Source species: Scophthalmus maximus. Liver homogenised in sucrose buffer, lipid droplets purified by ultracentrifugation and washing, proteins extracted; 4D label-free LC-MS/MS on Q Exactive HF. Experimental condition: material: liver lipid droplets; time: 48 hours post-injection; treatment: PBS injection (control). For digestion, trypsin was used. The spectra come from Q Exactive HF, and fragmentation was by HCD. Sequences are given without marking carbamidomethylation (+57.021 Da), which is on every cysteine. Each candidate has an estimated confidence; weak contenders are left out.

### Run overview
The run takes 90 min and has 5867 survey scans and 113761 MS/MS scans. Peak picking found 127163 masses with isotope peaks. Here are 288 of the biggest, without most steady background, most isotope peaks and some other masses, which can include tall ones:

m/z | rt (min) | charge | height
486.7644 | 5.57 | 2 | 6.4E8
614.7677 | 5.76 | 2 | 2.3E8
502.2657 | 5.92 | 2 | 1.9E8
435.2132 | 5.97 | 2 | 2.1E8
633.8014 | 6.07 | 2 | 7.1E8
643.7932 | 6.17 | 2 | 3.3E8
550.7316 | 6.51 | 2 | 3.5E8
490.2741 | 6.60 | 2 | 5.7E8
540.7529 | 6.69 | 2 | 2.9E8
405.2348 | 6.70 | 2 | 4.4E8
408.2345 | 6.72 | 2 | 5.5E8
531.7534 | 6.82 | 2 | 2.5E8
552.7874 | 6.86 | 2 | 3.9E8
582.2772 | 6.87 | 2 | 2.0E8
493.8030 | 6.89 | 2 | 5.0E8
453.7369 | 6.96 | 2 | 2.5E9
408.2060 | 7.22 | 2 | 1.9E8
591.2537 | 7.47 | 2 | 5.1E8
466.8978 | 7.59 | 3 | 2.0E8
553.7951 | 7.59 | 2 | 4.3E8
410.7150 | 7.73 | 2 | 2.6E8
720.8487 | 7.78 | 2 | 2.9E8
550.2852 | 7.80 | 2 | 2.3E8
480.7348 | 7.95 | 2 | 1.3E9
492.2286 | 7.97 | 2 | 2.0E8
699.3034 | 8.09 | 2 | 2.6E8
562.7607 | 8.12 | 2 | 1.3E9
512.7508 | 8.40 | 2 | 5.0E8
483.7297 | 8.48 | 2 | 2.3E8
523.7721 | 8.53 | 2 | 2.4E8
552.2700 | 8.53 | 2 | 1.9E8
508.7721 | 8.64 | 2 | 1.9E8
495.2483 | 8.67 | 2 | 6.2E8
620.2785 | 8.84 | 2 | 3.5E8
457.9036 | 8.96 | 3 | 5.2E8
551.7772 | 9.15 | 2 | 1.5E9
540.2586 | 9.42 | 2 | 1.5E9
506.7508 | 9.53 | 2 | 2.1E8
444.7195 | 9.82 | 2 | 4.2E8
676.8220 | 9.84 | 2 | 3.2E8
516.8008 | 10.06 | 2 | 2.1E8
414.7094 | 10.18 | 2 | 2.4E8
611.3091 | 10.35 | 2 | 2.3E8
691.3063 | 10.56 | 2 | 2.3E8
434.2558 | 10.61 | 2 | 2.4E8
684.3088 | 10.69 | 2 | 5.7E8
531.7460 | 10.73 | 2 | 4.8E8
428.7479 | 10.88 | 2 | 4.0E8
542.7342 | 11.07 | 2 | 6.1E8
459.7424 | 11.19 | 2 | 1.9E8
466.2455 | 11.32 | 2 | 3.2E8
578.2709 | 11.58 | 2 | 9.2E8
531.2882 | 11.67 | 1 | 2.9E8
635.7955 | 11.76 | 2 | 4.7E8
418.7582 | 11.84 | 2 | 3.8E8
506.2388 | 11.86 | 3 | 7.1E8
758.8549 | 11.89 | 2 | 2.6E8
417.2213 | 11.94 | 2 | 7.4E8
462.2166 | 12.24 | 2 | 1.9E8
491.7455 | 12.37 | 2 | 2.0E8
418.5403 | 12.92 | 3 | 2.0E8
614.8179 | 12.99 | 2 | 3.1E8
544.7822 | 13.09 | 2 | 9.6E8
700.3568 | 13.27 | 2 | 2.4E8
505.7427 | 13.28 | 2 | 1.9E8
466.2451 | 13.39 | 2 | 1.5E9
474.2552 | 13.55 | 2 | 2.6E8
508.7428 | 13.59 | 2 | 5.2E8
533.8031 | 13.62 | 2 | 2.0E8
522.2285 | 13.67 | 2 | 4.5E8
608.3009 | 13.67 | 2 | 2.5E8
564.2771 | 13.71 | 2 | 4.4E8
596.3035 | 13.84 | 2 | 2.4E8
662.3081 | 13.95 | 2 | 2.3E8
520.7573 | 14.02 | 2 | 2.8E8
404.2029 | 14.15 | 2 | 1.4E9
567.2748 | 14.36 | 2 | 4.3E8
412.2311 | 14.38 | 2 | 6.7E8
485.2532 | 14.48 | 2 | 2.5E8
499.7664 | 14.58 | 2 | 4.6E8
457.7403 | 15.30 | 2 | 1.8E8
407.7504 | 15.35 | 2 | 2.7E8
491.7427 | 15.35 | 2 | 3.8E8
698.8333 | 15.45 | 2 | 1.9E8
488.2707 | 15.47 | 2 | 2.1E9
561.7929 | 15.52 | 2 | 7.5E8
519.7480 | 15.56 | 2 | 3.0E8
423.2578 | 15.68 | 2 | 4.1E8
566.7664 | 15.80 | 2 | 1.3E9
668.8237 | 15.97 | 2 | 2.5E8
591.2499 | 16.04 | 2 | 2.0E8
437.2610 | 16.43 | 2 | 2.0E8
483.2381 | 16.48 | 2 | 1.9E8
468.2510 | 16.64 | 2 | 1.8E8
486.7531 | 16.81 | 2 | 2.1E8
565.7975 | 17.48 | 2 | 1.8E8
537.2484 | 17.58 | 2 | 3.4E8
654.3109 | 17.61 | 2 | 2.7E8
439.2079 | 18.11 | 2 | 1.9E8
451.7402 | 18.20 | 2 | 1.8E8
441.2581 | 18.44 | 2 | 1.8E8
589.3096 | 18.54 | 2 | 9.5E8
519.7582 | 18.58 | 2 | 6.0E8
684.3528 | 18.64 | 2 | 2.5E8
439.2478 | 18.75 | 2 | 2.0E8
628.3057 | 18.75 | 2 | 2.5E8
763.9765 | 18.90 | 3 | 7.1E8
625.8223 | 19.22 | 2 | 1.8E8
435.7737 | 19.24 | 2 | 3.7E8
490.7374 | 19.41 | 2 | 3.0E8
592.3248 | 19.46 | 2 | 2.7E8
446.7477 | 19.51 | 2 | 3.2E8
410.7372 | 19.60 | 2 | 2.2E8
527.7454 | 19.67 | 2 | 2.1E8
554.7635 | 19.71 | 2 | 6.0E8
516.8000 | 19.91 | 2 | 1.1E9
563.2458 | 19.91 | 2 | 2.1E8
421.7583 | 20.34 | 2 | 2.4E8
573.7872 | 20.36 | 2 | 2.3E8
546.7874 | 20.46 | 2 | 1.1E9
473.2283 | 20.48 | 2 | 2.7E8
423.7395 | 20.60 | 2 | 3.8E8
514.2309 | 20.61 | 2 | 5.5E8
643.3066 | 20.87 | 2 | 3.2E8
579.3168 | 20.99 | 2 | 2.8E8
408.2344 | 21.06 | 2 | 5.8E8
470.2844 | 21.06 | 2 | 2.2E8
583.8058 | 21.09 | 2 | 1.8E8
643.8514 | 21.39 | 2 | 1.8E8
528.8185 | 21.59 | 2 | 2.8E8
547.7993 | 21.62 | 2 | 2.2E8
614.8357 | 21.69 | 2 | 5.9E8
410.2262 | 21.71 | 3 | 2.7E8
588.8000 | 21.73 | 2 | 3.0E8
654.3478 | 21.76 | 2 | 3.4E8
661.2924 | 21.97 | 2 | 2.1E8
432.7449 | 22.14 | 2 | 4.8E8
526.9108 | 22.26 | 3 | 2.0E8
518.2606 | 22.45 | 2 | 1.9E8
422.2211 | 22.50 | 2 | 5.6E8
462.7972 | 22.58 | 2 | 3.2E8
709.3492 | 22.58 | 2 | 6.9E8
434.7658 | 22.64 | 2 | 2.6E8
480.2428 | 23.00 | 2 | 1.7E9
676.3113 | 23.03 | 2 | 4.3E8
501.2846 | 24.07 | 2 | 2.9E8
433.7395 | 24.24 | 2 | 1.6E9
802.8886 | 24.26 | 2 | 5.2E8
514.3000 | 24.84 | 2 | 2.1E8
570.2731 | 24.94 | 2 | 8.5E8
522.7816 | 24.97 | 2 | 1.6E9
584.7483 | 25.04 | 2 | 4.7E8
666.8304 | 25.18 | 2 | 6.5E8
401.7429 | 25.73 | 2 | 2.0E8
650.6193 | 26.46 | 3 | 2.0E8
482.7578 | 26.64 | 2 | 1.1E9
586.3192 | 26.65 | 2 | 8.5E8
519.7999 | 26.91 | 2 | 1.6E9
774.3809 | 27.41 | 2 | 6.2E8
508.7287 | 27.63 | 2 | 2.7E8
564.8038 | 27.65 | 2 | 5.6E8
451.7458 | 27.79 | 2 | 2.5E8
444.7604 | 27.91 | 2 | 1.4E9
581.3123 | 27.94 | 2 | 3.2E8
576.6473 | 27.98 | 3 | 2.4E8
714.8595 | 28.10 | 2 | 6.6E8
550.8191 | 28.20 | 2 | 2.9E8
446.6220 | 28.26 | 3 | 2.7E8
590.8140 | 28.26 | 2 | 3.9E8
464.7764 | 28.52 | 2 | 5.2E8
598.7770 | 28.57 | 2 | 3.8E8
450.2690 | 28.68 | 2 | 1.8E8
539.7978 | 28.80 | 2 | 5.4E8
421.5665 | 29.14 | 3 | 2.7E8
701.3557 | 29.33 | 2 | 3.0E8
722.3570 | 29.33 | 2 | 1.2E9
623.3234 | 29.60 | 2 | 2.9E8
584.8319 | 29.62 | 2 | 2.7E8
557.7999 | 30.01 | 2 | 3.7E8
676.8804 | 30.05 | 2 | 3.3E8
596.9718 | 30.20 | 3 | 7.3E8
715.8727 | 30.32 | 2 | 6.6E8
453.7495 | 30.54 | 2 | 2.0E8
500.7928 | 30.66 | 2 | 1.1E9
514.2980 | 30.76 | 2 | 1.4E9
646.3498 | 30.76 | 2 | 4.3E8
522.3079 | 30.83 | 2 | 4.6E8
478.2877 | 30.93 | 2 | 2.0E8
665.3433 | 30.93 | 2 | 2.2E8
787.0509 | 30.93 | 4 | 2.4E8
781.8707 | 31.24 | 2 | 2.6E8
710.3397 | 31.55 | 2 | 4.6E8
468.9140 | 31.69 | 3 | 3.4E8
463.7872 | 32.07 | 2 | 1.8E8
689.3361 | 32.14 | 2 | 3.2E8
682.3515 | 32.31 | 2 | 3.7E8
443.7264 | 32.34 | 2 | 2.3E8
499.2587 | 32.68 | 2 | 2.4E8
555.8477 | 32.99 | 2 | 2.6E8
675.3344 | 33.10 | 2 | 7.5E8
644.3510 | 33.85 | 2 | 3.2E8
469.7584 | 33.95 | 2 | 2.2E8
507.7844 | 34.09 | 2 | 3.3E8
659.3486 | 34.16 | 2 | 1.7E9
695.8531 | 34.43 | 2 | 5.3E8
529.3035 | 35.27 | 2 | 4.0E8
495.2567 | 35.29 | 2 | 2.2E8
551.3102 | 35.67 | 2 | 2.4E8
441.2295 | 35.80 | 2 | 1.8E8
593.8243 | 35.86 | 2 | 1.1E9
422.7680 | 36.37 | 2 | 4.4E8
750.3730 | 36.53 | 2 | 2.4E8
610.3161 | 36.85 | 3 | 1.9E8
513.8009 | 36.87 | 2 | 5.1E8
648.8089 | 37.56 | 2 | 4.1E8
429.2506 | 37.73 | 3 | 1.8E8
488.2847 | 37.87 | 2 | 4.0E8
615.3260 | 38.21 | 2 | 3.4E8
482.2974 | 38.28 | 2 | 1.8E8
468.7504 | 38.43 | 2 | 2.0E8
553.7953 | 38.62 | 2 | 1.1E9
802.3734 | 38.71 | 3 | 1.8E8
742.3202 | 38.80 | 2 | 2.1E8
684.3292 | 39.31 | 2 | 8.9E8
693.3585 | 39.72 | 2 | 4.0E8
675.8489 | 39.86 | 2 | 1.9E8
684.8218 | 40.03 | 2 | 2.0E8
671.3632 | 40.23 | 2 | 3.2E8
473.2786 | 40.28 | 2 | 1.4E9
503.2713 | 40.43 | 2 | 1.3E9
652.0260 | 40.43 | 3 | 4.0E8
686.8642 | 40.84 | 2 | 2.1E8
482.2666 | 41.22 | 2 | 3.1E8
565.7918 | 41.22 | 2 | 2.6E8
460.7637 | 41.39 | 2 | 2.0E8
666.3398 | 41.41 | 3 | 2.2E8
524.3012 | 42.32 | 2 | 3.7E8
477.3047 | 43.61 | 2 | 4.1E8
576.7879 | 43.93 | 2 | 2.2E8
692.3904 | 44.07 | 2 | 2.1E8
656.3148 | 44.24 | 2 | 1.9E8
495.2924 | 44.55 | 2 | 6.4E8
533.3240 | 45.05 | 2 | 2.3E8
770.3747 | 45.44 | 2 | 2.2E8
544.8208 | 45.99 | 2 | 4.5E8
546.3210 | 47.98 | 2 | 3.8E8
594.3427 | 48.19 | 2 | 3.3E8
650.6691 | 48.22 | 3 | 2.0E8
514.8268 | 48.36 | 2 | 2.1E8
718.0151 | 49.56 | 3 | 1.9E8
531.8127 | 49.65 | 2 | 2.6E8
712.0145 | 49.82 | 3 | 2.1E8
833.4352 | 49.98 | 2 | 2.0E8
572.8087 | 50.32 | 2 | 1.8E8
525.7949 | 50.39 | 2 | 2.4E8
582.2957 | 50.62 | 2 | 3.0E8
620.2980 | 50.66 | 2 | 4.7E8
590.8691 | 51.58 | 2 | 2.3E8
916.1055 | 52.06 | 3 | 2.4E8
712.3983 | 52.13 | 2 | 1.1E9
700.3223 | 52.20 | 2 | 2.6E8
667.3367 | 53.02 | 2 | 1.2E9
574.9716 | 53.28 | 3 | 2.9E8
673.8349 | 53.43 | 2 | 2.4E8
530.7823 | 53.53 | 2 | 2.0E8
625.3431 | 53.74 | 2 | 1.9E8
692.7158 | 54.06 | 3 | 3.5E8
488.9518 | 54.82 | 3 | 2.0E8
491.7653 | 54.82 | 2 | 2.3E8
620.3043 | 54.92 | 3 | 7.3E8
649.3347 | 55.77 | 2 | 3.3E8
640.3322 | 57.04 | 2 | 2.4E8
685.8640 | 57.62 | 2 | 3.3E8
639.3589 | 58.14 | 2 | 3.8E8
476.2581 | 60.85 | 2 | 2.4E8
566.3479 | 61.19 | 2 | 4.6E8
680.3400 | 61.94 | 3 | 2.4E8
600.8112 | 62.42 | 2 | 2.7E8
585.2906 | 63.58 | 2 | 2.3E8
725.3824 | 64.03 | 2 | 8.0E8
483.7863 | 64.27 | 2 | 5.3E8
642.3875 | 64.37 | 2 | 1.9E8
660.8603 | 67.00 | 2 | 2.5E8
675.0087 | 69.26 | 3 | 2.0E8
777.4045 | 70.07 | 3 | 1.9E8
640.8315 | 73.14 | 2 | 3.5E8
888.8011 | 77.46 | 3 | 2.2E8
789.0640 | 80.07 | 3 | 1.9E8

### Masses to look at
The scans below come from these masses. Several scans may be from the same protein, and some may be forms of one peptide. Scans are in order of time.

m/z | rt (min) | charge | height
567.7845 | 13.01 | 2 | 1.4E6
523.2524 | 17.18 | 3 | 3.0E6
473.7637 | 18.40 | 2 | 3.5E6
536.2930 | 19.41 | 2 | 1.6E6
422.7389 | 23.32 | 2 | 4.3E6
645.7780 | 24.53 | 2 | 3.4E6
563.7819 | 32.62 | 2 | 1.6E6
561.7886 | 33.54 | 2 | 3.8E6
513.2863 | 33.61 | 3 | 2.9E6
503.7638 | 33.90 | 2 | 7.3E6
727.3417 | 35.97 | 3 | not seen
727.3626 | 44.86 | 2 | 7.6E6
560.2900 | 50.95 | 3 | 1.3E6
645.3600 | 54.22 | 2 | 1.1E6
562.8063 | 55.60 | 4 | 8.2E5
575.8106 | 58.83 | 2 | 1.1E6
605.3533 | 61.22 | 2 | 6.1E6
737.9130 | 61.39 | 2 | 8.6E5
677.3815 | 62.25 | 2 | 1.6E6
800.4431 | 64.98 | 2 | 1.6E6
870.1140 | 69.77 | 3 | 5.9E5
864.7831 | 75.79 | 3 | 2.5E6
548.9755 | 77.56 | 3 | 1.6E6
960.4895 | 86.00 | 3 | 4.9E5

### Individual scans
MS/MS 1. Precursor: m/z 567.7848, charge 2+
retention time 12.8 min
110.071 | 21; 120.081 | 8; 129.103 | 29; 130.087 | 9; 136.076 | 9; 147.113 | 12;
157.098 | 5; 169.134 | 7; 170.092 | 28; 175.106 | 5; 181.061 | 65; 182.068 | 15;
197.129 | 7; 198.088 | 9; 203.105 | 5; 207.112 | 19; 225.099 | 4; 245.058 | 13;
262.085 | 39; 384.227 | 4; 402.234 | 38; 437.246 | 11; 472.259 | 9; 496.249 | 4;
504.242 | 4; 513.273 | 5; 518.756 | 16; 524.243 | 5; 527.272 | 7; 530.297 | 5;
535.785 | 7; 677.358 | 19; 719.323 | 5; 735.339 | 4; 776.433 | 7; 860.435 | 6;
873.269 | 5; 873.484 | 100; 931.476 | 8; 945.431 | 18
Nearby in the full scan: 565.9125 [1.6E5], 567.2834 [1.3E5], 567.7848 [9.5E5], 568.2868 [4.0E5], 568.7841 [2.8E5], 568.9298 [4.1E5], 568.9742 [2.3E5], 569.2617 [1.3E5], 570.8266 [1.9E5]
Likeliest peptide: NM[+15.9949]PVFQPGTK 99%
Ion assignments:
* 120.081 = imm F
* 129.103 = y1-H2O
* 130.087 = y1-NH3
* 147.113 = y1
* 169.134 = int PV-CO
* 197.129 = int PV
* 198.088 = b2-CH4SO
* 245.058 = b2-NH3
* 262.085 = b2
* 384.227 = y4-H2O
* 402.234 = y4
* 437.246 = y8^2
* 472.259 = int PVFQ
* 513.273 = y5-NH3
* 530.297 = y5
* 535.785 = precursor-CH4SO^2
* 677.358 = y6
* 776.433 = y7
* 873.484 = y8

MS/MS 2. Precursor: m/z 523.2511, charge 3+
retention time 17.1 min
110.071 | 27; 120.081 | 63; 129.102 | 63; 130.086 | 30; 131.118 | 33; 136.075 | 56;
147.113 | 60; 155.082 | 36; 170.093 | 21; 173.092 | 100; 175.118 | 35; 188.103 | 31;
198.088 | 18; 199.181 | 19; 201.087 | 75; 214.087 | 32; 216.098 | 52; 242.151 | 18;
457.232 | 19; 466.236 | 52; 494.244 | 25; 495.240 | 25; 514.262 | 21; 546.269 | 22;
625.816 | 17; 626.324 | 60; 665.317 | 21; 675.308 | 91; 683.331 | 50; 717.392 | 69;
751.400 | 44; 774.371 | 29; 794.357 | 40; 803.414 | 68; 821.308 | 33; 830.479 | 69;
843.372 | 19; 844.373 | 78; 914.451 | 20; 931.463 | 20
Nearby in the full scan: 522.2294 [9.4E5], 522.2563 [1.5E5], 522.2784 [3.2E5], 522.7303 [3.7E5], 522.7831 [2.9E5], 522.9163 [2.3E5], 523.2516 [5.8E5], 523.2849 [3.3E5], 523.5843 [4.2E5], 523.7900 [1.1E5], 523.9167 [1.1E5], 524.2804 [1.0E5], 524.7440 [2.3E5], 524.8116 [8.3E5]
Likeliest peptide: YRPEEVEEM[+15.9949]IEK 90%
Ion assignments:
* 129.102 = y1-H2O
* 130.086 = y1-NH3
* 136.075 = imm Y
* 147.113 = y1
* 546.269 = b4
* 665.317 = y5
* 675.308 = b5
* 774.371 = b6
* 794.357 = y6

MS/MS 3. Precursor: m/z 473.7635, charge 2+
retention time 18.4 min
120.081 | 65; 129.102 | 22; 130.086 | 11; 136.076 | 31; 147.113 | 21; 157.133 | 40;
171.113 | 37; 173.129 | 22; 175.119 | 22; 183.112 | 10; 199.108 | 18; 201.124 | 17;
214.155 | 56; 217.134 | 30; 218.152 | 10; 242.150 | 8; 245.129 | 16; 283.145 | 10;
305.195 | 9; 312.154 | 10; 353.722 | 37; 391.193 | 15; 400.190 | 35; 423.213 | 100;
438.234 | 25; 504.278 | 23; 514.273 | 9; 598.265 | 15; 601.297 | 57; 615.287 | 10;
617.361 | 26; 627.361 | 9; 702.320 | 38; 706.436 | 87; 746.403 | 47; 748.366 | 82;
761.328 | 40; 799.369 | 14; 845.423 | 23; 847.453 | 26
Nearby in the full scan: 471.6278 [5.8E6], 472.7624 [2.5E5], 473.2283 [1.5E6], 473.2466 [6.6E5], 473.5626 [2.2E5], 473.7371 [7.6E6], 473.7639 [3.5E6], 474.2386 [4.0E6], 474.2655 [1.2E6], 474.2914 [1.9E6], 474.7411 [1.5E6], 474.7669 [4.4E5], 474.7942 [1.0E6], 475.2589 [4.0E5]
Likeliest peptide: VTELLTDR 99%
Ion assignments:
* 173.129 = a2
* 175.119 = y1
* 183.112 = b2-H2O
* 201.124 = b2
* 312.154 = b3-H2O
* 391.193 = y3
* 504.278 = y4
* 617.361 = y5
* 746.403 = y6
* 847.453 = y7

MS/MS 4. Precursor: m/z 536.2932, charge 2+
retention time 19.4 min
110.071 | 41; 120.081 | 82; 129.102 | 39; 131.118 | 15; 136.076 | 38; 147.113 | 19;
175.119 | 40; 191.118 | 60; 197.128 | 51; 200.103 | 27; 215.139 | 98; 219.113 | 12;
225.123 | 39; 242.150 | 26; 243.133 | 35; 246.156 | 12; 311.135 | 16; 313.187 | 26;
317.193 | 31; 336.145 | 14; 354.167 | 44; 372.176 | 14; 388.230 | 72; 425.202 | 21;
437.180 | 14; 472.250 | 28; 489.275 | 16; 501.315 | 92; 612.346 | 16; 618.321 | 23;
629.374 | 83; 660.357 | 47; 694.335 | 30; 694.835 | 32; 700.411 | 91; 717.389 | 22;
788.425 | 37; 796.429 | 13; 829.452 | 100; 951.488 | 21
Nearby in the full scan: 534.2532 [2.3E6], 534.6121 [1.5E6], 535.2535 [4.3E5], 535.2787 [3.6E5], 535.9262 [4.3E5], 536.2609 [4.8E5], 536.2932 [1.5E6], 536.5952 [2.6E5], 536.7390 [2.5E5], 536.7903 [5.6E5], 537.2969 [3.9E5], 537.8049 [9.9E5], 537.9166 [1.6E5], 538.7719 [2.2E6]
Likeliest peptide: ELEAQLAAAR 99%
Ion assignments:
* 175.119 = y1
* 200.103 = int AQ
* 215.139 = a2
* 225.123 = b2-H2O
* 242.150 = int QL
* 243.133 = b2
* 246.156 = y2
* 313.187 = int AQL
* 317.193 = y3
* 354.167 = b3-H2O
* 372.176 = b3
* 388.230 = y4
* 425.202 = b4-H2O
* 501.315 = y5
* 612.346 = y6-NH3
* 629.374 = y6
* 700.411 = y7
* 829.452 = y8
Likely co-fragmented peptide: AFPSDHYAVESQVR, charge 3, m/z 535.93; its peaks: b2 219.113, y4 489.275, y5 618.321, y6 717.389, y7 788.425, y8 951.488

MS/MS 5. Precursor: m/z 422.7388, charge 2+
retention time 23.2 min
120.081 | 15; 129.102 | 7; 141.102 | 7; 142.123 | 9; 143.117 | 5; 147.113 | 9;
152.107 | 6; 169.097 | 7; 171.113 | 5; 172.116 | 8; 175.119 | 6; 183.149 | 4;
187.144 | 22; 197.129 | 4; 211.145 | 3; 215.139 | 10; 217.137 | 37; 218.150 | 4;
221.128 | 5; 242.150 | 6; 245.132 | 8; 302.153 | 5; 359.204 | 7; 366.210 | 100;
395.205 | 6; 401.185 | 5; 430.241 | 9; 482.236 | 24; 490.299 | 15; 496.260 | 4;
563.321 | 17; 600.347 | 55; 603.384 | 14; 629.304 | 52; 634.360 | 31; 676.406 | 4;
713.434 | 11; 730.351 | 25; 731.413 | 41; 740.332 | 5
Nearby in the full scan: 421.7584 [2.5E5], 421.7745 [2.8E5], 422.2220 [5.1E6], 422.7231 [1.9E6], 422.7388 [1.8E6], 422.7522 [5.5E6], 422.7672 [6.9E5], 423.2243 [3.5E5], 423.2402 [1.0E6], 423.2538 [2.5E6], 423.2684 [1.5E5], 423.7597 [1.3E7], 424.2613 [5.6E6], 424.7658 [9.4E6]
Likeliest peptide: MLGLAPSR 99%
Ion assignments:
* 175.119 = y1
* 217.137 = a2
* 242.150 = int GLA
* 245.132 = b2
* 302.153 = b3
* 359.204 = y3
* 430.241 = y4
* 600.347 = y6
* 713.434 = y7
Likely co-fragmented peptide: LTFSYGR, charge 2, m/z 422.22; its peaks: b2 215.139, y3 395.205, y4 482.236, y5 629.304, y6 730.351

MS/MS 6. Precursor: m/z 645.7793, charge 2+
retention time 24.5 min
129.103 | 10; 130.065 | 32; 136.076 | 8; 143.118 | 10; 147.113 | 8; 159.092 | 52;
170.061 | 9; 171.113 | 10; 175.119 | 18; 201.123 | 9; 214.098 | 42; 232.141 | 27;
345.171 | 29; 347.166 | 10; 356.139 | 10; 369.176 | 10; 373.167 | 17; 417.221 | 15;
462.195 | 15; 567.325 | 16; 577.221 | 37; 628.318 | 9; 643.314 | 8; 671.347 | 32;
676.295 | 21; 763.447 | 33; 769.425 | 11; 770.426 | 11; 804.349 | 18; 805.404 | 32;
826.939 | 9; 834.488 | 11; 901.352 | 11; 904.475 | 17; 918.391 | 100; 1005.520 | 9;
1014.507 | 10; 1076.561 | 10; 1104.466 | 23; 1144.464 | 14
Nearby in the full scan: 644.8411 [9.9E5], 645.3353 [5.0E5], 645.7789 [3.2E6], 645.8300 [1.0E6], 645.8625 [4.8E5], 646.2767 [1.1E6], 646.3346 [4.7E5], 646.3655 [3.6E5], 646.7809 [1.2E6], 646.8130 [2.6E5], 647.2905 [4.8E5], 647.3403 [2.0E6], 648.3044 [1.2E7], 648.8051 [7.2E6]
Likeliest peptide: WWNQVDDDGR 99%
Ion assignments:
* 159.092 = imm W
* 175.119 = y1
* 232.141 = y2
* 345.171 = a2
* 347.166 = y3
* 373.167 = b2
* 462.195 = y4
* 577.221 = y5
* 676.295 = y6
* 804.349 = y7
* 918.391 = y8
* 1104.466 = y9
Likely co-fragmented peptide: VDATVESEIATR, charge 2, m/z 645.83; its peaks: y7 805.404, y8 904.475, y9 1005.520, y10 1076.561

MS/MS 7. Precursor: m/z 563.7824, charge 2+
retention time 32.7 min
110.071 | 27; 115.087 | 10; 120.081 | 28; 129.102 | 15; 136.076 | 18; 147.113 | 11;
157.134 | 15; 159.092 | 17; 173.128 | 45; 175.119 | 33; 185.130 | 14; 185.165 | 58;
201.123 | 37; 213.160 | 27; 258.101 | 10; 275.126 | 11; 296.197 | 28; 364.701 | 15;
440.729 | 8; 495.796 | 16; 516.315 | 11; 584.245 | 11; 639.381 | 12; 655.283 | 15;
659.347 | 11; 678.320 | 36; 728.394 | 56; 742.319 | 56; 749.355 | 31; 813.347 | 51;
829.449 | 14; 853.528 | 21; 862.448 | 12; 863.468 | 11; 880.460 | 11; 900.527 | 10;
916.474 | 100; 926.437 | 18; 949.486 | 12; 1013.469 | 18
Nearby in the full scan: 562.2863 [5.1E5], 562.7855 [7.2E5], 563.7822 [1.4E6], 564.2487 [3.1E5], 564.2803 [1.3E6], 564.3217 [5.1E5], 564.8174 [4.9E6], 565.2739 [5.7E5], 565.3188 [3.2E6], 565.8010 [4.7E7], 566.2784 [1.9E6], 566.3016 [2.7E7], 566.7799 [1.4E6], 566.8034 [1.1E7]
Likeliest peptide: LSLASADFM[+15.9949]R 99%
Ion assignments:
* 120.081 = imm F
* 173.128 = a2
* 175.119 = y1
* 201.123 = b2
* 296.197 = b3-H2O
* 584.245 = y4
* 655.283 = y5
* 678.320 = y6-CH4SO
* 742.319 = y6
* 749.355 = y7-CH4SO
* 813.347 = y7
* 926.437 = y8
* 1013.469 = y9

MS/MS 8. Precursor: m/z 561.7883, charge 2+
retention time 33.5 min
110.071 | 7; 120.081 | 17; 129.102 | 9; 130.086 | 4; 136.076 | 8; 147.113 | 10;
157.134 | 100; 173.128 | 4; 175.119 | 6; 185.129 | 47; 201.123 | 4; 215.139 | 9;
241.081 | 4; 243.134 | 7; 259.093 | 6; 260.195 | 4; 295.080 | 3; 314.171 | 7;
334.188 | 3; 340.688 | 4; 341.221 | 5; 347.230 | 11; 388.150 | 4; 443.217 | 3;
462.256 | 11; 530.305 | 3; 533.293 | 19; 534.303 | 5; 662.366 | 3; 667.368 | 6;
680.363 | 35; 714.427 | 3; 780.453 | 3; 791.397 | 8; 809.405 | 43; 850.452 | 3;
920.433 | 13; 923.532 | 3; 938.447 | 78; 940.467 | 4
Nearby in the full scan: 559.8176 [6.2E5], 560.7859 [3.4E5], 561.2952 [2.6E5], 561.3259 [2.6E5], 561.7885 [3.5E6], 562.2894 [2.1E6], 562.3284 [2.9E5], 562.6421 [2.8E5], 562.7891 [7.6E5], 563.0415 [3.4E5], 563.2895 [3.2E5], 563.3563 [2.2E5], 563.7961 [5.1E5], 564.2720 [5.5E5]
Likeliest peptide: ALEEFADSIK 99%
Ion assignments:
* 120.081 = imm F
* 129.102 = y1-H2O
* 130.086 = y1-NH3
* 147.113 = y1
* 157.134 = a2
* 173.128 = int SI-CO
* 185.129 = b2
* 201.123 = int SI
* 215.139 = int LE-CO
* 241.081 = int EE-H2O
* 243.134 = int LE
* 259.093 = int EE
* 260.195 = y2
* 314.171 = b3
* 340.688 = y6^2
* 347.230 = y3
* 443.217 = b4
* 462.256 = y4
* 533.293 = y5
* 680.363 = y6
* 791.397 = y7-H2O
* 809.405 = y7
* 920.433 = y8-H2O
* 938.447 = y8

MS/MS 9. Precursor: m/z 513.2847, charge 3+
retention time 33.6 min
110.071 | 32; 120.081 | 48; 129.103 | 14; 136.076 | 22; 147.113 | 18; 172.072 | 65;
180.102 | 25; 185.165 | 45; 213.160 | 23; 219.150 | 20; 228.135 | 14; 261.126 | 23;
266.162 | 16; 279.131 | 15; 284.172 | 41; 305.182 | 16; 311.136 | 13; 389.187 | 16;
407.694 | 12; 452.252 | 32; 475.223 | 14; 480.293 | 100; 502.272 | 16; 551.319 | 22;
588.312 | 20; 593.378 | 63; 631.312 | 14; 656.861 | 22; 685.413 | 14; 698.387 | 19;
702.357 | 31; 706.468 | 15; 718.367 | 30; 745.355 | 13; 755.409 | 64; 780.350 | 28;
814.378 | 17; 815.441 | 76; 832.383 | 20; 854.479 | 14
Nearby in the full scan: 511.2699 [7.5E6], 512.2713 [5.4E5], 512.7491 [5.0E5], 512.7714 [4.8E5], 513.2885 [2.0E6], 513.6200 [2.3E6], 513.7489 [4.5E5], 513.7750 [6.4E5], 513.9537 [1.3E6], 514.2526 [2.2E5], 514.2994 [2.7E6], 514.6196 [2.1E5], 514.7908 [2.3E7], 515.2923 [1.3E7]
Likeliest peptide: LM[+15.9949]QLENSIIPVHK 99%
Ion assignments:
* 110.071 = imm H
* 129.103 = y1-H2O
* 147.113 = y1
* 261.126 = b2
* 266.162 = y2-H2O
* 284.172 = y2
* 389.187 = b3
* 480.293 = y4
* 502.272 = b4
* 593.378 = y5
* 631.312 = b5
* 706.468 = y6
* 745.355 = b6
* 814.378 = b7-H2O
* 832.383 = b7

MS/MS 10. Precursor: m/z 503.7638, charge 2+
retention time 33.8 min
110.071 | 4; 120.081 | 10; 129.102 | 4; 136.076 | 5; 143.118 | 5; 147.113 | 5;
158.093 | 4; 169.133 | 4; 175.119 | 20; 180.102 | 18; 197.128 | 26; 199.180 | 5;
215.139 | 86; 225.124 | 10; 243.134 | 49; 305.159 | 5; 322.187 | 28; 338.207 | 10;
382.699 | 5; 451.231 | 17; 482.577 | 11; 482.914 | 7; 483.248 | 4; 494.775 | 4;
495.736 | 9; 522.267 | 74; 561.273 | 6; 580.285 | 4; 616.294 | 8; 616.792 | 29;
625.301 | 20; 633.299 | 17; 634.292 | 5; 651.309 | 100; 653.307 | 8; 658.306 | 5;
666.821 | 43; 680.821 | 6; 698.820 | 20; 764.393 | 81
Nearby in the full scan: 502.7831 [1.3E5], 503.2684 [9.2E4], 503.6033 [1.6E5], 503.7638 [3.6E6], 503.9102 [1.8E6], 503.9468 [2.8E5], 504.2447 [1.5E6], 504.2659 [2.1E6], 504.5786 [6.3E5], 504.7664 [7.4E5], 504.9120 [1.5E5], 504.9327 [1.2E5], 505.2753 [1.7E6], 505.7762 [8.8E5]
Likeliest peptide: ELLEAEFR 99%
Ion assignments:
* 120.081 = imm F
* 158.093 = y1-NH3
* 175.119 = y1
* 215.139 = a2
* 225.124 = b2-H2O
* 243.134 = b2
* 305.159 = y2-NH3
* 322.187 = y2
* 338.207 = b3-H2O
* 382.699 = y6^2
* 451.231 = y3
* 522.267 = y4
* 633.299 = y5-H2O
* 651.309 = y5
* 764.393 = y6

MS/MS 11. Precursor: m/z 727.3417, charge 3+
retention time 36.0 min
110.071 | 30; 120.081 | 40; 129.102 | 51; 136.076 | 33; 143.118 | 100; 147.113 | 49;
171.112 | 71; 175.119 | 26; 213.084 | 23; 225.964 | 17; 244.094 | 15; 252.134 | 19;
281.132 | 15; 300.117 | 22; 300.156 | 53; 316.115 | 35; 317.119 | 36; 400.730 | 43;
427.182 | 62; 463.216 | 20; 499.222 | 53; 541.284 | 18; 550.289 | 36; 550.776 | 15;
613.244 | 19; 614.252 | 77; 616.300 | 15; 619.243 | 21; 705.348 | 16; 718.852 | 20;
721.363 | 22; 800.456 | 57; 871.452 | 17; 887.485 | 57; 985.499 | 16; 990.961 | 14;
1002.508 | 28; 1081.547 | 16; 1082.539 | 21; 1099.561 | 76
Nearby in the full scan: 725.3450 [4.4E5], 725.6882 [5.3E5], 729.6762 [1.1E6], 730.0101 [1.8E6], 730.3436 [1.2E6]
Likeliest peptide: AVEYFQDNNPDSPELNTVK 90%
Ion assignments:
* 120.081 = imm F
* 129.102 = y1-H2O
* 136.076 = imm Y
* 143.118 = a2
* 147.113 = y1
* 171.112 = b2
* 244.094 = int QD
* 300.117 = int PDS
* 300.156 = b3
* 400.730 = y7^2
* 463.216 = b4
* 541.284 = y10-H2O^2
* 550.289 = y10^2
* 800.456 = y7
* 887.485 = y8
* 985.499 = y9-NH3
* 1002.508 = y9
* 1081.547 = y10-H2O
* 1082.539 = y10-NH3
* 1099.561 = y10

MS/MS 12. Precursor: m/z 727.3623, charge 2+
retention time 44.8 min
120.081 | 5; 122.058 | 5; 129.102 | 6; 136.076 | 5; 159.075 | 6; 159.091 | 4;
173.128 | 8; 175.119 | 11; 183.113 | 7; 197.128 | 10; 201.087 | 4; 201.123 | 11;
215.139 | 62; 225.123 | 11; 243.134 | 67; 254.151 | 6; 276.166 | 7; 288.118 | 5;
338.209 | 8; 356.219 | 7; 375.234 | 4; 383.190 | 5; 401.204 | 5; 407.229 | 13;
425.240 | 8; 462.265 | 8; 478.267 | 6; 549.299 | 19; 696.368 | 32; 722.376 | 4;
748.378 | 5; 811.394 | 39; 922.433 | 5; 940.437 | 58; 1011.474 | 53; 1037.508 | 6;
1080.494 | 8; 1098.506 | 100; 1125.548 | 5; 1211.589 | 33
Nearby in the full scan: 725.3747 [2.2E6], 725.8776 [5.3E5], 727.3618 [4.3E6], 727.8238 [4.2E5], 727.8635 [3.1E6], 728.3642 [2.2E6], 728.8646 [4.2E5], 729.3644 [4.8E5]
Likeliest peptide: ELLSAEDFSSVTR 99%
Ion assignments:
* 120.081 = imm F
* 159.075 = int SA
* 173.128 = int LS-CO
* 175.119 = y1
* 183.113 = int LS-H2O
* 201.087 = int AE
* 201.123 = int LS
* 215.139 = a2
* 225.123 = b2-H2O
* 243.134 = b2
* 276.166 = y2
* 288.118 = int SAE
* 338.209 = b3-H2O
* 356.219 = b3
* 375.234 = y3
* 401.204 = int LSAE
* 425.240 = b4-H2O
* 462.265 = y4
* 549.299 = y5
* 696.368 = y6
* 811.394 = y7
* 922.433 = y8-H2O
* 940.437 = y8
* 1011.474 = y9
* 1080.494 = y10-H2O
* 1098.506 = y10
* 1211.589 = y11

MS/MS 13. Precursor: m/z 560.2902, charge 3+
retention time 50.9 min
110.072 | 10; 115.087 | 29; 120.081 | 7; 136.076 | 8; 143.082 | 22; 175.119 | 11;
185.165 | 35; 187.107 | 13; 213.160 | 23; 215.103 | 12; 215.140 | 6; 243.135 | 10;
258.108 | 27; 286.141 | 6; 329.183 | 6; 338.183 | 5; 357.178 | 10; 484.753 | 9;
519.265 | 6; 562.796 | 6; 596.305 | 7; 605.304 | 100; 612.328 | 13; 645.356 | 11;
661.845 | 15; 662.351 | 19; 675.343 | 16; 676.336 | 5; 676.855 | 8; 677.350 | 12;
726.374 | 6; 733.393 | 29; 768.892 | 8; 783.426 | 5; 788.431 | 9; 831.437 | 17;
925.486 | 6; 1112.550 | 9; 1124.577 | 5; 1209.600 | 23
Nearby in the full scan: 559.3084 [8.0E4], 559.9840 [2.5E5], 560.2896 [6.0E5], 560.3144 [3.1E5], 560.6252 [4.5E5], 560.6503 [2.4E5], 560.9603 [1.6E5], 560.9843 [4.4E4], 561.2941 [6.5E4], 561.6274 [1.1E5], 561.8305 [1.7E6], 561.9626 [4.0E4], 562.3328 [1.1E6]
Likeliest peptide: AADVLPGSHWDLLER 99%
Ion assignments:
* 110.072 = imm H
* 115.087 = a2
* 143.082 = b2
* 175.119 = y1
* 185.165 = int VL-CO
* 187.107 = int DV-CO
* 213.160 = int VL
* 215.103 = int DV
* 215.140 = int LE-CO
* 243.135 = int LE
* 258.108 = b3
* 286.141 = int ADV
* 329.183 = a4
* 357.178 = b4
* 484.753 = y7^2
* 519.265 = y8-H2O^2
* 596.305 = y10-H2O^2
* 605.304 = y10^2
* 645.356 = y5
* 661.845 = y11^2
* 662.351 = y11^2 13C
* 768.892 = y13^2
* 831.437 = y6
* 1112.550 = y9
* 1209.600 = y10

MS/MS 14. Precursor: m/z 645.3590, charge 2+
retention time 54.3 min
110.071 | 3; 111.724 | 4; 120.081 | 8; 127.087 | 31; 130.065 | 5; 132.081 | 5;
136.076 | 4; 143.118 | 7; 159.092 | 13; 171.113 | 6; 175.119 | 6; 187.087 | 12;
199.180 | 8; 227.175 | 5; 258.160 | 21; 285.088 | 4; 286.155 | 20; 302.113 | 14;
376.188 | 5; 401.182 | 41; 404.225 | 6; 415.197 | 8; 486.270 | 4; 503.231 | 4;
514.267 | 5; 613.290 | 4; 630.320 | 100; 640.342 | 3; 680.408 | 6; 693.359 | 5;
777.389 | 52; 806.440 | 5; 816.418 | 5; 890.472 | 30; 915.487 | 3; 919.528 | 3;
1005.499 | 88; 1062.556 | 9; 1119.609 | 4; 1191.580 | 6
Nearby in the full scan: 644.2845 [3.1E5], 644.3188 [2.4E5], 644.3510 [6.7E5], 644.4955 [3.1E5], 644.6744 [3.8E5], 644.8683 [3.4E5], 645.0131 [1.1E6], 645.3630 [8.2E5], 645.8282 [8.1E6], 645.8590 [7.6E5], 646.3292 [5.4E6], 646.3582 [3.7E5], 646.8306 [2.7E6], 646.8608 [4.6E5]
Likeliest peptide: AVAELILDGNFK 90%
Ion assignments:
* 120.081 = imm F
* 143.118 = a2
* 171.113 = b2
* 693.359 = y6
* 806.440 = y7
* 919.528 = y8
* 1119.609 = y10
Likely co-fragmented peptide: VWDLFPETQR, charge 2, m/z 645.83; its peaks: y1 175.119, b2 286.155, b3 401.182, y3 404.225, b4 514.267, y5 630.320, y6 777.389, y7 890.472, y8 1005.499, y9 1191.580

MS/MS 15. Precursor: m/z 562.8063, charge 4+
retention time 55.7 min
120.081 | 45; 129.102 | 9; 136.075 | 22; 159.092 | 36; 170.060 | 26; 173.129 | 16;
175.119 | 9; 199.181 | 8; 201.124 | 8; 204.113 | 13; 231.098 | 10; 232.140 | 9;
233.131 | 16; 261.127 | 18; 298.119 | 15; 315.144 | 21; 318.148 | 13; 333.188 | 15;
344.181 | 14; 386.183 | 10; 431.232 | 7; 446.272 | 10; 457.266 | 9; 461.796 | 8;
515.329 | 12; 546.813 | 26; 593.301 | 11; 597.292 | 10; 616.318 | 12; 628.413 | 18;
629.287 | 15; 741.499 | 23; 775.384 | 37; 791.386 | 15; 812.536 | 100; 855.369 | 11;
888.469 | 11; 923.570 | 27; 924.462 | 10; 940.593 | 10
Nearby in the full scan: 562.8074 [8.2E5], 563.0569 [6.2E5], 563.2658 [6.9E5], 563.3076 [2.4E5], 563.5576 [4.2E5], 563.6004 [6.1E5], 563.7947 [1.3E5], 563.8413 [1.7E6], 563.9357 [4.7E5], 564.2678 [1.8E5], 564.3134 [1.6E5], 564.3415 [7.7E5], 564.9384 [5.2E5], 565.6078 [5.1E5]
Likeliest peptide: LAQSEYVLLTEIIPEHHQK 60%
Ion assignments:
* 129.102 = y1-H2O
* 136.075 = imm Y
* 616.318 = y10^2
* 775.384 = y6
* 791.386 = b7
* 888.469 = y7

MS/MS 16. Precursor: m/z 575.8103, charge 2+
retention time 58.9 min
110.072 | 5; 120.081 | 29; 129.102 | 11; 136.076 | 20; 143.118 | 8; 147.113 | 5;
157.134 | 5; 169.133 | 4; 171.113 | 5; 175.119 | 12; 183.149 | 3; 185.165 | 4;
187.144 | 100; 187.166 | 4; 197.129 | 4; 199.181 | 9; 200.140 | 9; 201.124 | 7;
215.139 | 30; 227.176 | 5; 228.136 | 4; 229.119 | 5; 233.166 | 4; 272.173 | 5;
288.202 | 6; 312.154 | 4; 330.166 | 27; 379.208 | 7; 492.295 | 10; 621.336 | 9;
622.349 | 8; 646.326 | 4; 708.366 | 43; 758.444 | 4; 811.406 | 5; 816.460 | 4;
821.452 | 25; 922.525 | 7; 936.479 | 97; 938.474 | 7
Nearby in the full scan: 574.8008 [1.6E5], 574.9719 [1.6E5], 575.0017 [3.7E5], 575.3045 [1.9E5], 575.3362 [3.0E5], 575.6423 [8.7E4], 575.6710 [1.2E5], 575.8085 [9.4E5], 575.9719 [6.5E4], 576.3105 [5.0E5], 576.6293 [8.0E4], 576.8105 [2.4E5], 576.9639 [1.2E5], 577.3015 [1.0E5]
Likeliest peptide: TLDLSELGFR 99%
Ion assignments:
* 120.081 = imm F
* 143.118 = int LG-CO
* 171.113 = int LG
* 175.119 = y1
* 187.144 = a2
* 197.129 = b2-H2O
* 201.124 = int LS
* 215.139 = b2
* 229.119 = int LD
* 312.154 = b3-H2O
* 330.166 = b3
* 379.208 = y3
* 492.295 = y4
* 621.336 = y5
* 708.366 = y6
* 821.452 = y7
* 936.479 = y8

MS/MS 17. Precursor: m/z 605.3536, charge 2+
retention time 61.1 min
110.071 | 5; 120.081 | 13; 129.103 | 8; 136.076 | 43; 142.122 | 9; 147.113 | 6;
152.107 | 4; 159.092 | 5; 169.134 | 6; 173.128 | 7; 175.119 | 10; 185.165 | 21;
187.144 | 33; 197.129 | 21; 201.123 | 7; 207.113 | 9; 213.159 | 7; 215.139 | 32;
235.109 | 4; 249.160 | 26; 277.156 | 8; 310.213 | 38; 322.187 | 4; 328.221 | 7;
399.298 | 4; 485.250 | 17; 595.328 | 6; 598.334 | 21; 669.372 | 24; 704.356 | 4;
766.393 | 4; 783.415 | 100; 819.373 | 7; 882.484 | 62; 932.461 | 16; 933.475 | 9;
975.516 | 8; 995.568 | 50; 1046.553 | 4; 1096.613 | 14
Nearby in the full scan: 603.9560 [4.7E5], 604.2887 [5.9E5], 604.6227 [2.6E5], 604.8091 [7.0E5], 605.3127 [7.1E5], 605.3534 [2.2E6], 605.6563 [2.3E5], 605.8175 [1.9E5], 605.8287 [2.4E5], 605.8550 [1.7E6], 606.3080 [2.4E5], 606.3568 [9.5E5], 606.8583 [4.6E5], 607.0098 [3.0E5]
Likeliest peptide: LTLVNAIYFR 99%
Ion assignments:
* 120.081 = imm F
* 136.076 = imm Y
* 175.119 = y1
* 185.165 = int LV-CO
* 187.144 = a2
* 197.129 = b2-H2O
* 213.159 = int LV
* 215.139 = b2
* 249.160 = int IY-CO
* 277.156 = int IY
* 310.213 = b3-H2O
* 322.187 = y2
* 328.221 = b3
* 485.250 = y3
* 598.334 = y4
* 669.372 = y5
* 766.393 = y6-NH3
* 783.415 = y6
* 882.484 = y7
* 995.568 = y8
* 1096.613 = y9

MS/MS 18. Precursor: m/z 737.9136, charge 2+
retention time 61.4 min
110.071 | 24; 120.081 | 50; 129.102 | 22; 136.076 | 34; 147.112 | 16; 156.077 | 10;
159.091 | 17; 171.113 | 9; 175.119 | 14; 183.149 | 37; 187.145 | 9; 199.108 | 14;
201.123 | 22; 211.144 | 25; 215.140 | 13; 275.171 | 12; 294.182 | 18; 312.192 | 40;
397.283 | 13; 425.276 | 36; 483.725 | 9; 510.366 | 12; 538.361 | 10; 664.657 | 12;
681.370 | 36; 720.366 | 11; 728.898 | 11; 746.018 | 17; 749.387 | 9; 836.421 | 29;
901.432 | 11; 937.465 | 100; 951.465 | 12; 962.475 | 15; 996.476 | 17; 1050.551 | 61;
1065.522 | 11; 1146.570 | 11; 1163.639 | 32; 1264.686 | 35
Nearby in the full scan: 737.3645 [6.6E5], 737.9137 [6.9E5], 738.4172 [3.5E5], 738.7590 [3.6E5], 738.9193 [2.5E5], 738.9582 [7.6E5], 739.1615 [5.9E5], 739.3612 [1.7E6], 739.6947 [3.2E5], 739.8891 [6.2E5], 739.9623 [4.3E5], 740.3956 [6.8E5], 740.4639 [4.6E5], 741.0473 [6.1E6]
Likeliest peptide: LPTLITSMETIGAK 99%
Ion assignments:
* 129.102 = y1-H2O
* 147.112 = y1
* 171.113 = int IG
* 183.149 = a2
* 187.145 = int TL-CO
* 199.108 = int PT
* 201.123 = y2-NH3
* 211.144 = b2
* 215.140 = int TL
* 275.171 = y3
* 294.182 = b3-H2O
* 312.192 = b3
* 397.283 = a4
* 425.276 = b4
* 510.366 = a5
* 538.361 = b5
* 681.370 = y13^2
* 749.387 = y7
* 836.421 = y8
* 937.465 = y9
* 1050.551 = y10
* 1163.639 = y11
* 1264.686 = y12

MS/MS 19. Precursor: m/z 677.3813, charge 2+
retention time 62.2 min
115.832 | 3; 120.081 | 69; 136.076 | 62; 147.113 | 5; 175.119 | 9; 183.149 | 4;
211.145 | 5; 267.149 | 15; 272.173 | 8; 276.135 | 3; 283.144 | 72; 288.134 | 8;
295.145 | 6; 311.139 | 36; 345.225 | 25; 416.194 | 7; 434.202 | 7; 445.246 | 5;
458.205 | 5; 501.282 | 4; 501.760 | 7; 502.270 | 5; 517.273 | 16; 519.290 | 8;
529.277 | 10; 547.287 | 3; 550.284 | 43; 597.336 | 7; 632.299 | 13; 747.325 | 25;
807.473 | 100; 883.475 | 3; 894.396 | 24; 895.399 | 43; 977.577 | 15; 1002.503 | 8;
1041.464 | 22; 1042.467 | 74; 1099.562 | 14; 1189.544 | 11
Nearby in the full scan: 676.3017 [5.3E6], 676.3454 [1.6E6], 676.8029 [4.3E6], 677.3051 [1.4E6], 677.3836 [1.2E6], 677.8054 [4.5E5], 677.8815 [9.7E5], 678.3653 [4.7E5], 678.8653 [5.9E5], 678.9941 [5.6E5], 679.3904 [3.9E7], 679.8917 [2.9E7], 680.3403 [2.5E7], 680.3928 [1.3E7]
Likeliest peptide: GTFAGIPLPVEPR 99%
Ion assignments:
* 120.081 = imm F
* 175.119 = y1
* 272.173 = y2
* 276.135 = int FAG
* 288.134 = b3-H2O
* 416.194 = b5-H2O
* 434.202 = b5
* 519.290 = a6
* 529.277 = b6-H2O
* 547.287 = b6
* 597.336 = y5
* 807.473 = y7
* 977.577 = y9

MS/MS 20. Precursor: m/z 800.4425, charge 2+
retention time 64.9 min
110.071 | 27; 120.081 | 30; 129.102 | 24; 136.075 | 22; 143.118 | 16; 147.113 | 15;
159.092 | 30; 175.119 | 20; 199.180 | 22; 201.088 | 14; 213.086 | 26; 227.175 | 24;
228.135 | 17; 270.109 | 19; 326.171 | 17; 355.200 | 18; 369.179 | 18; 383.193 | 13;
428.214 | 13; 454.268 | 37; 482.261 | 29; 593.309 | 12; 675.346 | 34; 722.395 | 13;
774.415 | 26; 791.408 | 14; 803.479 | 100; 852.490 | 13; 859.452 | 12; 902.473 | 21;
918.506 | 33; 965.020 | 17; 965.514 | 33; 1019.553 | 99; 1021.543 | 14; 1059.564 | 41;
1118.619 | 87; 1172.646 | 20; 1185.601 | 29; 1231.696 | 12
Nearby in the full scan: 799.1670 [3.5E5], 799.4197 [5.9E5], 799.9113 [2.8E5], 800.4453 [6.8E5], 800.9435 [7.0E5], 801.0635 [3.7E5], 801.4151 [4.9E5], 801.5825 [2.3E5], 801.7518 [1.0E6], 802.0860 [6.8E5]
Likeliest peptide: VGPDIVTDPAFLVTR 99%
Ion assignments:
* 120.081 = imm F
* 129.102 = a2
* 175.119 = y1
* 213.086 = int PD
* 270.109 = int GPD
* 326.171 = int PDI
* 369.179 = b4
* 383.193 = int GPDI
* 454.268 = a5
* 482.261 = b5
* 722.395 = y13^2
* 803.479 = y7
* 918.506 = y8
* 1019.553 = y9
* 1118.619 = y10
* 1231.696 = y11

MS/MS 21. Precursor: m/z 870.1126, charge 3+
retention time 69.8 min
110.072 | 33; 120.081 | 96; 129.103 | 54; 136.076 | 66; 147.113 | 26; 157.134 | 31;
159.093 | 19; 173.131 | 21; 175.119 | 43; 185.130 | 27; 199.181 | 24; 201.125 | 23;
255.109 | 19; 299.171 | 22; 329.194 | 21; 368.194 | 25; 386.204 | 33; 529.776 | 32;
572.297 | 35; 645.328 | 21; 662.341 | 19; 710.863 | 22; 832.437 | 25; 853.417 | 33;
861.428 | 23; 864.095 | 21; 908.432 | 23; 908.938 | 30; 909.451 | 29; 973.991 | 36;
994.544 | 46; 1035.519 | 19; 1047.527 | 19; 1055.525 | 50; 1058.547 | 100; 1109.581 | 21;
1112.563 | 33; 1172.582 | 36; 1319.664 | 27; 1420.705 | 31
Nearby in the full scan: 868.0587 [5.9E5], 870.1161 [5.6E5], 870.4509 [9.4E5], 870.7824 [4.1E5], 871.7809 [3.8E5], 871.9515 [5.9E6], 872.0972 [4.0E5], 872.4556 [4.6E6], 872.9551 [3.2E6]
Likeliest peptide: LANSLYLQEGVTFNPEFLHLM[+15.9949]R 99%
Ion assignments:
* 110.072 = imm H
* 120.081 = imm F
* 136.076 = imm Y
* 157.134 = a2
* 175.119 = y1
* 185.130 = b2
* 201.125 = int SL
* 299.171 = b3
* 368.194 = b4-H2O
* 386.204 = b4
* 529.776 = y8^2
* 572.297 = y4
* 645.328 = b6-NH3
* 662.341 = b6
* 710.863 = y11^2
* 832.437 = y6
* 853.417 = y14^2
* 864.095 = precursor-H2O^3
* 908.432 = y15-H2O^2
* 908.938 = y15-NH3^2
* 973.991 = y16^2
* 994.544 = y8-CH4SO
* 1055.525 = y17^2
* 1058.547 = y8
* 1172.582 = y9
* 1319.664 = y10
* 1420.705 = y11

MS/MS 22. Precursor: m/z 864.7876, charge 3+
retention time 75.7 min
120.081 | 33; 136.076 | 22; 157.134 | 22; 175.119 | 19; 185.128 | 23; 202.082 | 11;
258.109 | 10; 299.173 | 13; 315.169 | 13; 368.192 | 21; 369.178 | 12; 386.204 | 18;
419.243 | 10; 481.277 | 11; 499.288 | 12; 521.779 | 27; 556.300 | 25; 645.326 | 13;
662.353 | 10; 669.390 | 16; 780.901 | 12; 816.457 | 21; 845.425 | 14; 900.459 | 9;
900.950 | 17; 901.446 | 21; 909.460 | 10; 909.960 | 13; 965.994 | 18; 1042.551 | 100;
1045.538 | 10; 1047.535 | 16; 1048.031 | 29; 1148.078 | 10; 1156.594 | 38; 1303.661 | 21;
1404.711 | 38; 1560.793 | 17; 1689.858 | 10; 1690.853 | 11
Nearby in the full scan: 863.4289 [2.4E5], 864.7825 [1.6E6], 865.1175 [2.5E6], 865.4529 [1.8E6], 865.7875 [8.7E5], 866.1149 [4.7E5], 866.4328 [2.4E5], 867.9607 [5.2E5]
Relative to scan 21, the neutral mass is about 15.98 Da lighter. The peaks in common include scan 21's b2, b3, b4, b6 and y1. Moved by the same mass, divided by the ion's charge: scan 21's y6 to 816.457, y8 to 1042.551, y8^2 to 521.779, y9 to 1156.594, y10 to 1303.661.
Likeliest peptide: LANSLYLQEGVTFNPEFLHLMR 90%
Ion assignments:
* 120.081 = imm F
* 136.076 = imm Y
* 157.134 = a2
* 175.119 = y1
* 185.128 = b2
* 202.082 = int NS
* 258.109 = int QE
* 299.173 = b3
* 315.169 = int NSL
* 368.192 = b4-H2O
* 369.178 = b4-NH3
* 386.204 = b4
* 419.243 = y3
* 481.277 = b5-H2O
* 499.288 = b5
* 521.779 = y8^2
* 556.300 = y4
* 645.326 = b6-NH3
* 662.353 = b6
* 669.390 = y5
* 780.901 = y13^2
* 816.457 = y6
* 845.425 = y14^2
* 900.459 = y15-H2O^2
* 900.950 = y15-NH3^2
* 901.446 = y15-NH3^2 13C
* 909.460 = y15^2
* 909.960 = y15^2 13C
* 965.994 = y16^2
* 1042.551 = y8
* 1047.535 = y17^2
* 1048.031 = y17^2 13C
* 1156.594 = y9
* 1303.661 = y10
* 1404.711 = y11
* 1560.793 = y13
* 1689.858 = y14
* 1690.853 = y14 13C

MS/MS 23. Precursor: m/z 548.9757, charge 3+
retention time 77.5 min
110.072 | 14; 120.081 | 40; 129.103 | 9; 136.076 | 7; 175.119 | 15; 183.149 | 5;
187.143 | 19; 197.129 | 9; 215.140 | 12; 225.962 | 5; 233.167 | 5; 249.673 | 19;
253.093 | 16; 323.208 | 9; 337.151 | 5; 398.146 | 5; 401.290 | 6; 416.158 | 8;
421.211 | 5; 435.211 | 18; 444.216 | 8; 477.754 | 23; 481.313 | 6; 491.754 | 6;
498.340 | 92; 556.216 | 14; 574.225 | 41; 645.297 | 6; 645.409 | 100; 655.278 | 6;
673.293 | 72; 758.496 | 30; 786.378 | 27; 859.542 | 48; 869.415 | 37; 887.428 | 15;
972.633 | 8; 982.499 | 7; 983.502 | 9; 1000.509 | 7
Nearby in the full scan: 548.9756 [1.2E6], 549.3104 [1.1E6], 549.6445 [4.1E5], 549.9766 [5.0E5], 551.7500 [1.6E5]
Likeliest peptide: HDYSAVLTIFPILR 99%
Ion assignments:
* 110.072 = imm H
* 120.081 = imm F
* 136.076 = imm Y
* 175.119 = y1
* 187.143 = int LT-CO
* 197.129 = int LT-H2O
* 215.140 = int LT
* 249.673 = y4^2
* 253.093 = b2
* 323.208 = y5^2
* 337.151 = b6^2
* 398.146 = b3-H2O
* 401.290 = y3
* 416.158 = b3
* 421.211 = int YSAV
* 435.211 = b8-H2O^2
* 444.216 = b8^2
* 481.313 = y4-NH3
* 491.754 = b9-H2O^2
* 498.340 = y4
* 556.216 = b5-H2O
* 574.225 = b5
* 645.297 = a6
* 645.409 = y5
* 655.278 = b6-H2O
* 673.293 = b6
* 758.496 = y6
* 786.378 = b7
* 859.542 = y7
* 869.415 = b8-H2O
* 887.428 = b8
* 972.633 = y8
* 982.499 = b9-H2O
* 983.502 = b9-H2O 13C
* 1000.509 = b9

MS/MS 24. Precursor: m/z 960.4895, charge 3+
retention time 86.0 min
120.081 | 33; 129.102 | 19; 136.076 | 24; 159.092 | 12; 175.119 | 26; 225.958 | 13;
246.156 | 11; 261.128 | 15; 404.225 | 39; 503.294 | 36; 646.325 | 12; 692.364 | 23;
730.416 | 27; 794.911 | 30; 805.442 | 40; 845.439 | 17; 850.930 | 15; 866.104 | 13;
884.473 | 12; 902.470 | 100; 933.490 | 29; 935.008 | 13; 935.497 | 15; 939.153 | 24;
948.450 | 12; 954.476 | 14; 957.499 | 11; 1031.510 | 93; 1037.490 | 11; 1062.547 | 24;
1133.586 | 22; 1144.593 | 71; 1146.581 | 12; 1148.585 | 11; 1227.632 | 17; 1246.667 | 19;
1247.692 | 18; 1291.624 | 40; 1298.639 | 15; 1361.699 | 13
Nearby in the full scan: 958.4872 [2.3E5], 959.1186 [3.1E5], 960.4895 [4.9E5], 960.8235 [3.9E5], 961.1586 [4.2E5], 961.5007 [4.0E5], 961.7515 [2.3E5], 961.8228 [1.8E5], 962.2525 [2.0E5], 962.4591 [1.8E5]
Likeliest peptide: KTFDSLIQEALDNLM[+15.9949]LEGDNIVSAAR 99%
Ion assignments:
* 120.081 = imm F
* 175.119 = y1
* 246.156 = y2
* 261.128 = int LM[+15.9949]
* 404.225 = y4
* 503.294 = y5
* 646.325 = y12^2
* 692.364 = b6
* 730.416 = y7
* 794.911 = b14^2
* 805.442 = b7
* 845.439 = y8
* 902.470 = y9
* 933.490 = b8
* 939.153 = precursor-CH4SO^3
* 954.476 = precursor-H2O^3
* 1031.510 = y10
* 1062.547 = b9
* 1133.586 = b10
* 1144.593 = y11
* 1227.632 = y12-CH4SO
* 1246.667 = b11
* 1291.624 = y12
* 1361.699 = b12

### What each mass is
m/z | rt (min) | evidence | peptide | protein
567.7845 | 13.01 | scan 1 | NM[+15.9949]PVFQPGTK | Exocyst complex component 7 (A0A6A4S3I2)
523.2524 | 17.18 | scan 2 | YRPEEVEEM[+15.9949]IEK | Exocyst complex component 7 (A0A6A4S3I2)
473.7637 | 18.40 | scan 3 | VTELLTDR | Exocyst complex component 7 (A0A6A4S3I2)
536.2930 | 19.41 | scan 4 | ELEAQLAAAR | FAD-dependent oxidoreductase domain-containing protein 1 (A0A2U9B789)
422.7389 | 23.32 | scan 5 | MLGLAPSR | tmco1
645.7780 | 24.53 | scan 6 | WWNQVDDDGR | Exocyst complex component 7 (A0A6A4S3I2)
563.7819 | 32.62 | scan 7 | LSLASADFM[+15.9949]R | FAD-dependent oxidoreductase domain-containing protein 1 (A0A2U9B789)
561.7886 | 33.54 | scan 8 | ALEEFADSIK | Exocyst complex component 7 (A0A6A4S3I2)
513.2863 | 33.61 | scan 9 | LM[+15.9949]QLENSIIPVHK | Exocyst complex component 7 (A0A6A4S3I2)
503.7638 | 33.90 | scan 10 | ELLEAEFR | Exocyst complex component 7 (A0A6A4S3I2)
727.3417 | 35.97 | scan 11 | AVEYFQDNNPDSPELNTVK | Exocyst complex component 7 (A0A6A4S3I2)
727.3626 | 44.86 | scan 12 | ELLSAEDFSSVTR | SERPINI1
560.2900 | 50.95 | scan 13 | AADVLPGSHWDLLER | FAD-dependent oxidoreductase domain-containing protein 1 (A0A2U9B789)
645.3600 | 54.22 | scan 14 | AVAELILDGNFK | FAD-dependent oxidoreductase domain-containing protein 1 (A0A2U9B789)
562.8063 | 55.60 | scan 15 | LAQSEYVLLTEIIPEHHQK (uncertain) | Exocyst complex component 7 (A0A6A4S3I2), if the peptide is right
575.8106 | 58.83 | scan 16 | TLDLSELGFR | FAD-dependent oxidoreductase domain-containing protein 1 (A0A2U9B789)
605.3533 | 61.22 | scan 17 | LTLVNAIYFR | SERPINI1
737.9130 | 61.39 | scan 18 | LPTLITSMETIGAK | Exocyst complex component 7 (A0A6A4S3I2)
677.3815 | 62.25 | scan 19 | GTFAGIPLPVEPR | FAD-dependent oxidoreductase domain-containing protein 1 (A0A2U9B789)
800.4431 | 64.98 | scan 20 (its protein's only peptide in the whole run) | VGPDIVTDPAFLVTR | U3 small nucleolar ribonucleoprotein protein IMP3 (A0A6A4TK28) (rests on one peptide)
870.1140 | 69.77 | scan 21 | LANSLYLQEGVTFNPEFLHLM[+15.9949]R | SERPINI1
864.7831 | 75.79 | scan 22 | LANSLYLQEGVTFNPEFLHLMR | SERPINI1
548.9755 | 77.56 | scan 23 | HDYSAVLTIFPILR | Exocyst complex component 7 (A0A6A4S3I2)
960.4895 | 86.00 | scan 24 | KTFDSLIQEALDNLM[+15.9949]LEGDNIVSAAR | Exocyst complex component 7 (A0A6A4S3I2)

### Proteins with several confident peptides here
- Scans 1, 2, 3, 6, 8, 9, 10, 11, 18, 23 and 24: 11 peptides of Exocyst complex component 7 (F2P81_022763, A0A6A4S3I2). These scans cover residues 90-99, 261-273, 330-348, 356-363, 573-598, 604-617, 641-664, 806-823 and 898-909 of its 915 residues. Scan 15 may belong here too.
- Scans 4, 7, 13, 14, 16 and 19: 6 peptides of FAD-dependent oxidoreductase domain-containing protein 1 (SMAX5B_021555, A0A2U9B789). These scans cover residues 54-63, 66-80, 153-162, 336-348 and 477-498 of its 512 residues.
- Scans 12, 17, 21 and 22: 3 peptides of Serpin peptidase inhibitor, clade I (neuroserpin), member 1 (SERPINI1, A0A8D3BFJ7). These scans cover residues 116-137 and 173-195 of its 418 residues.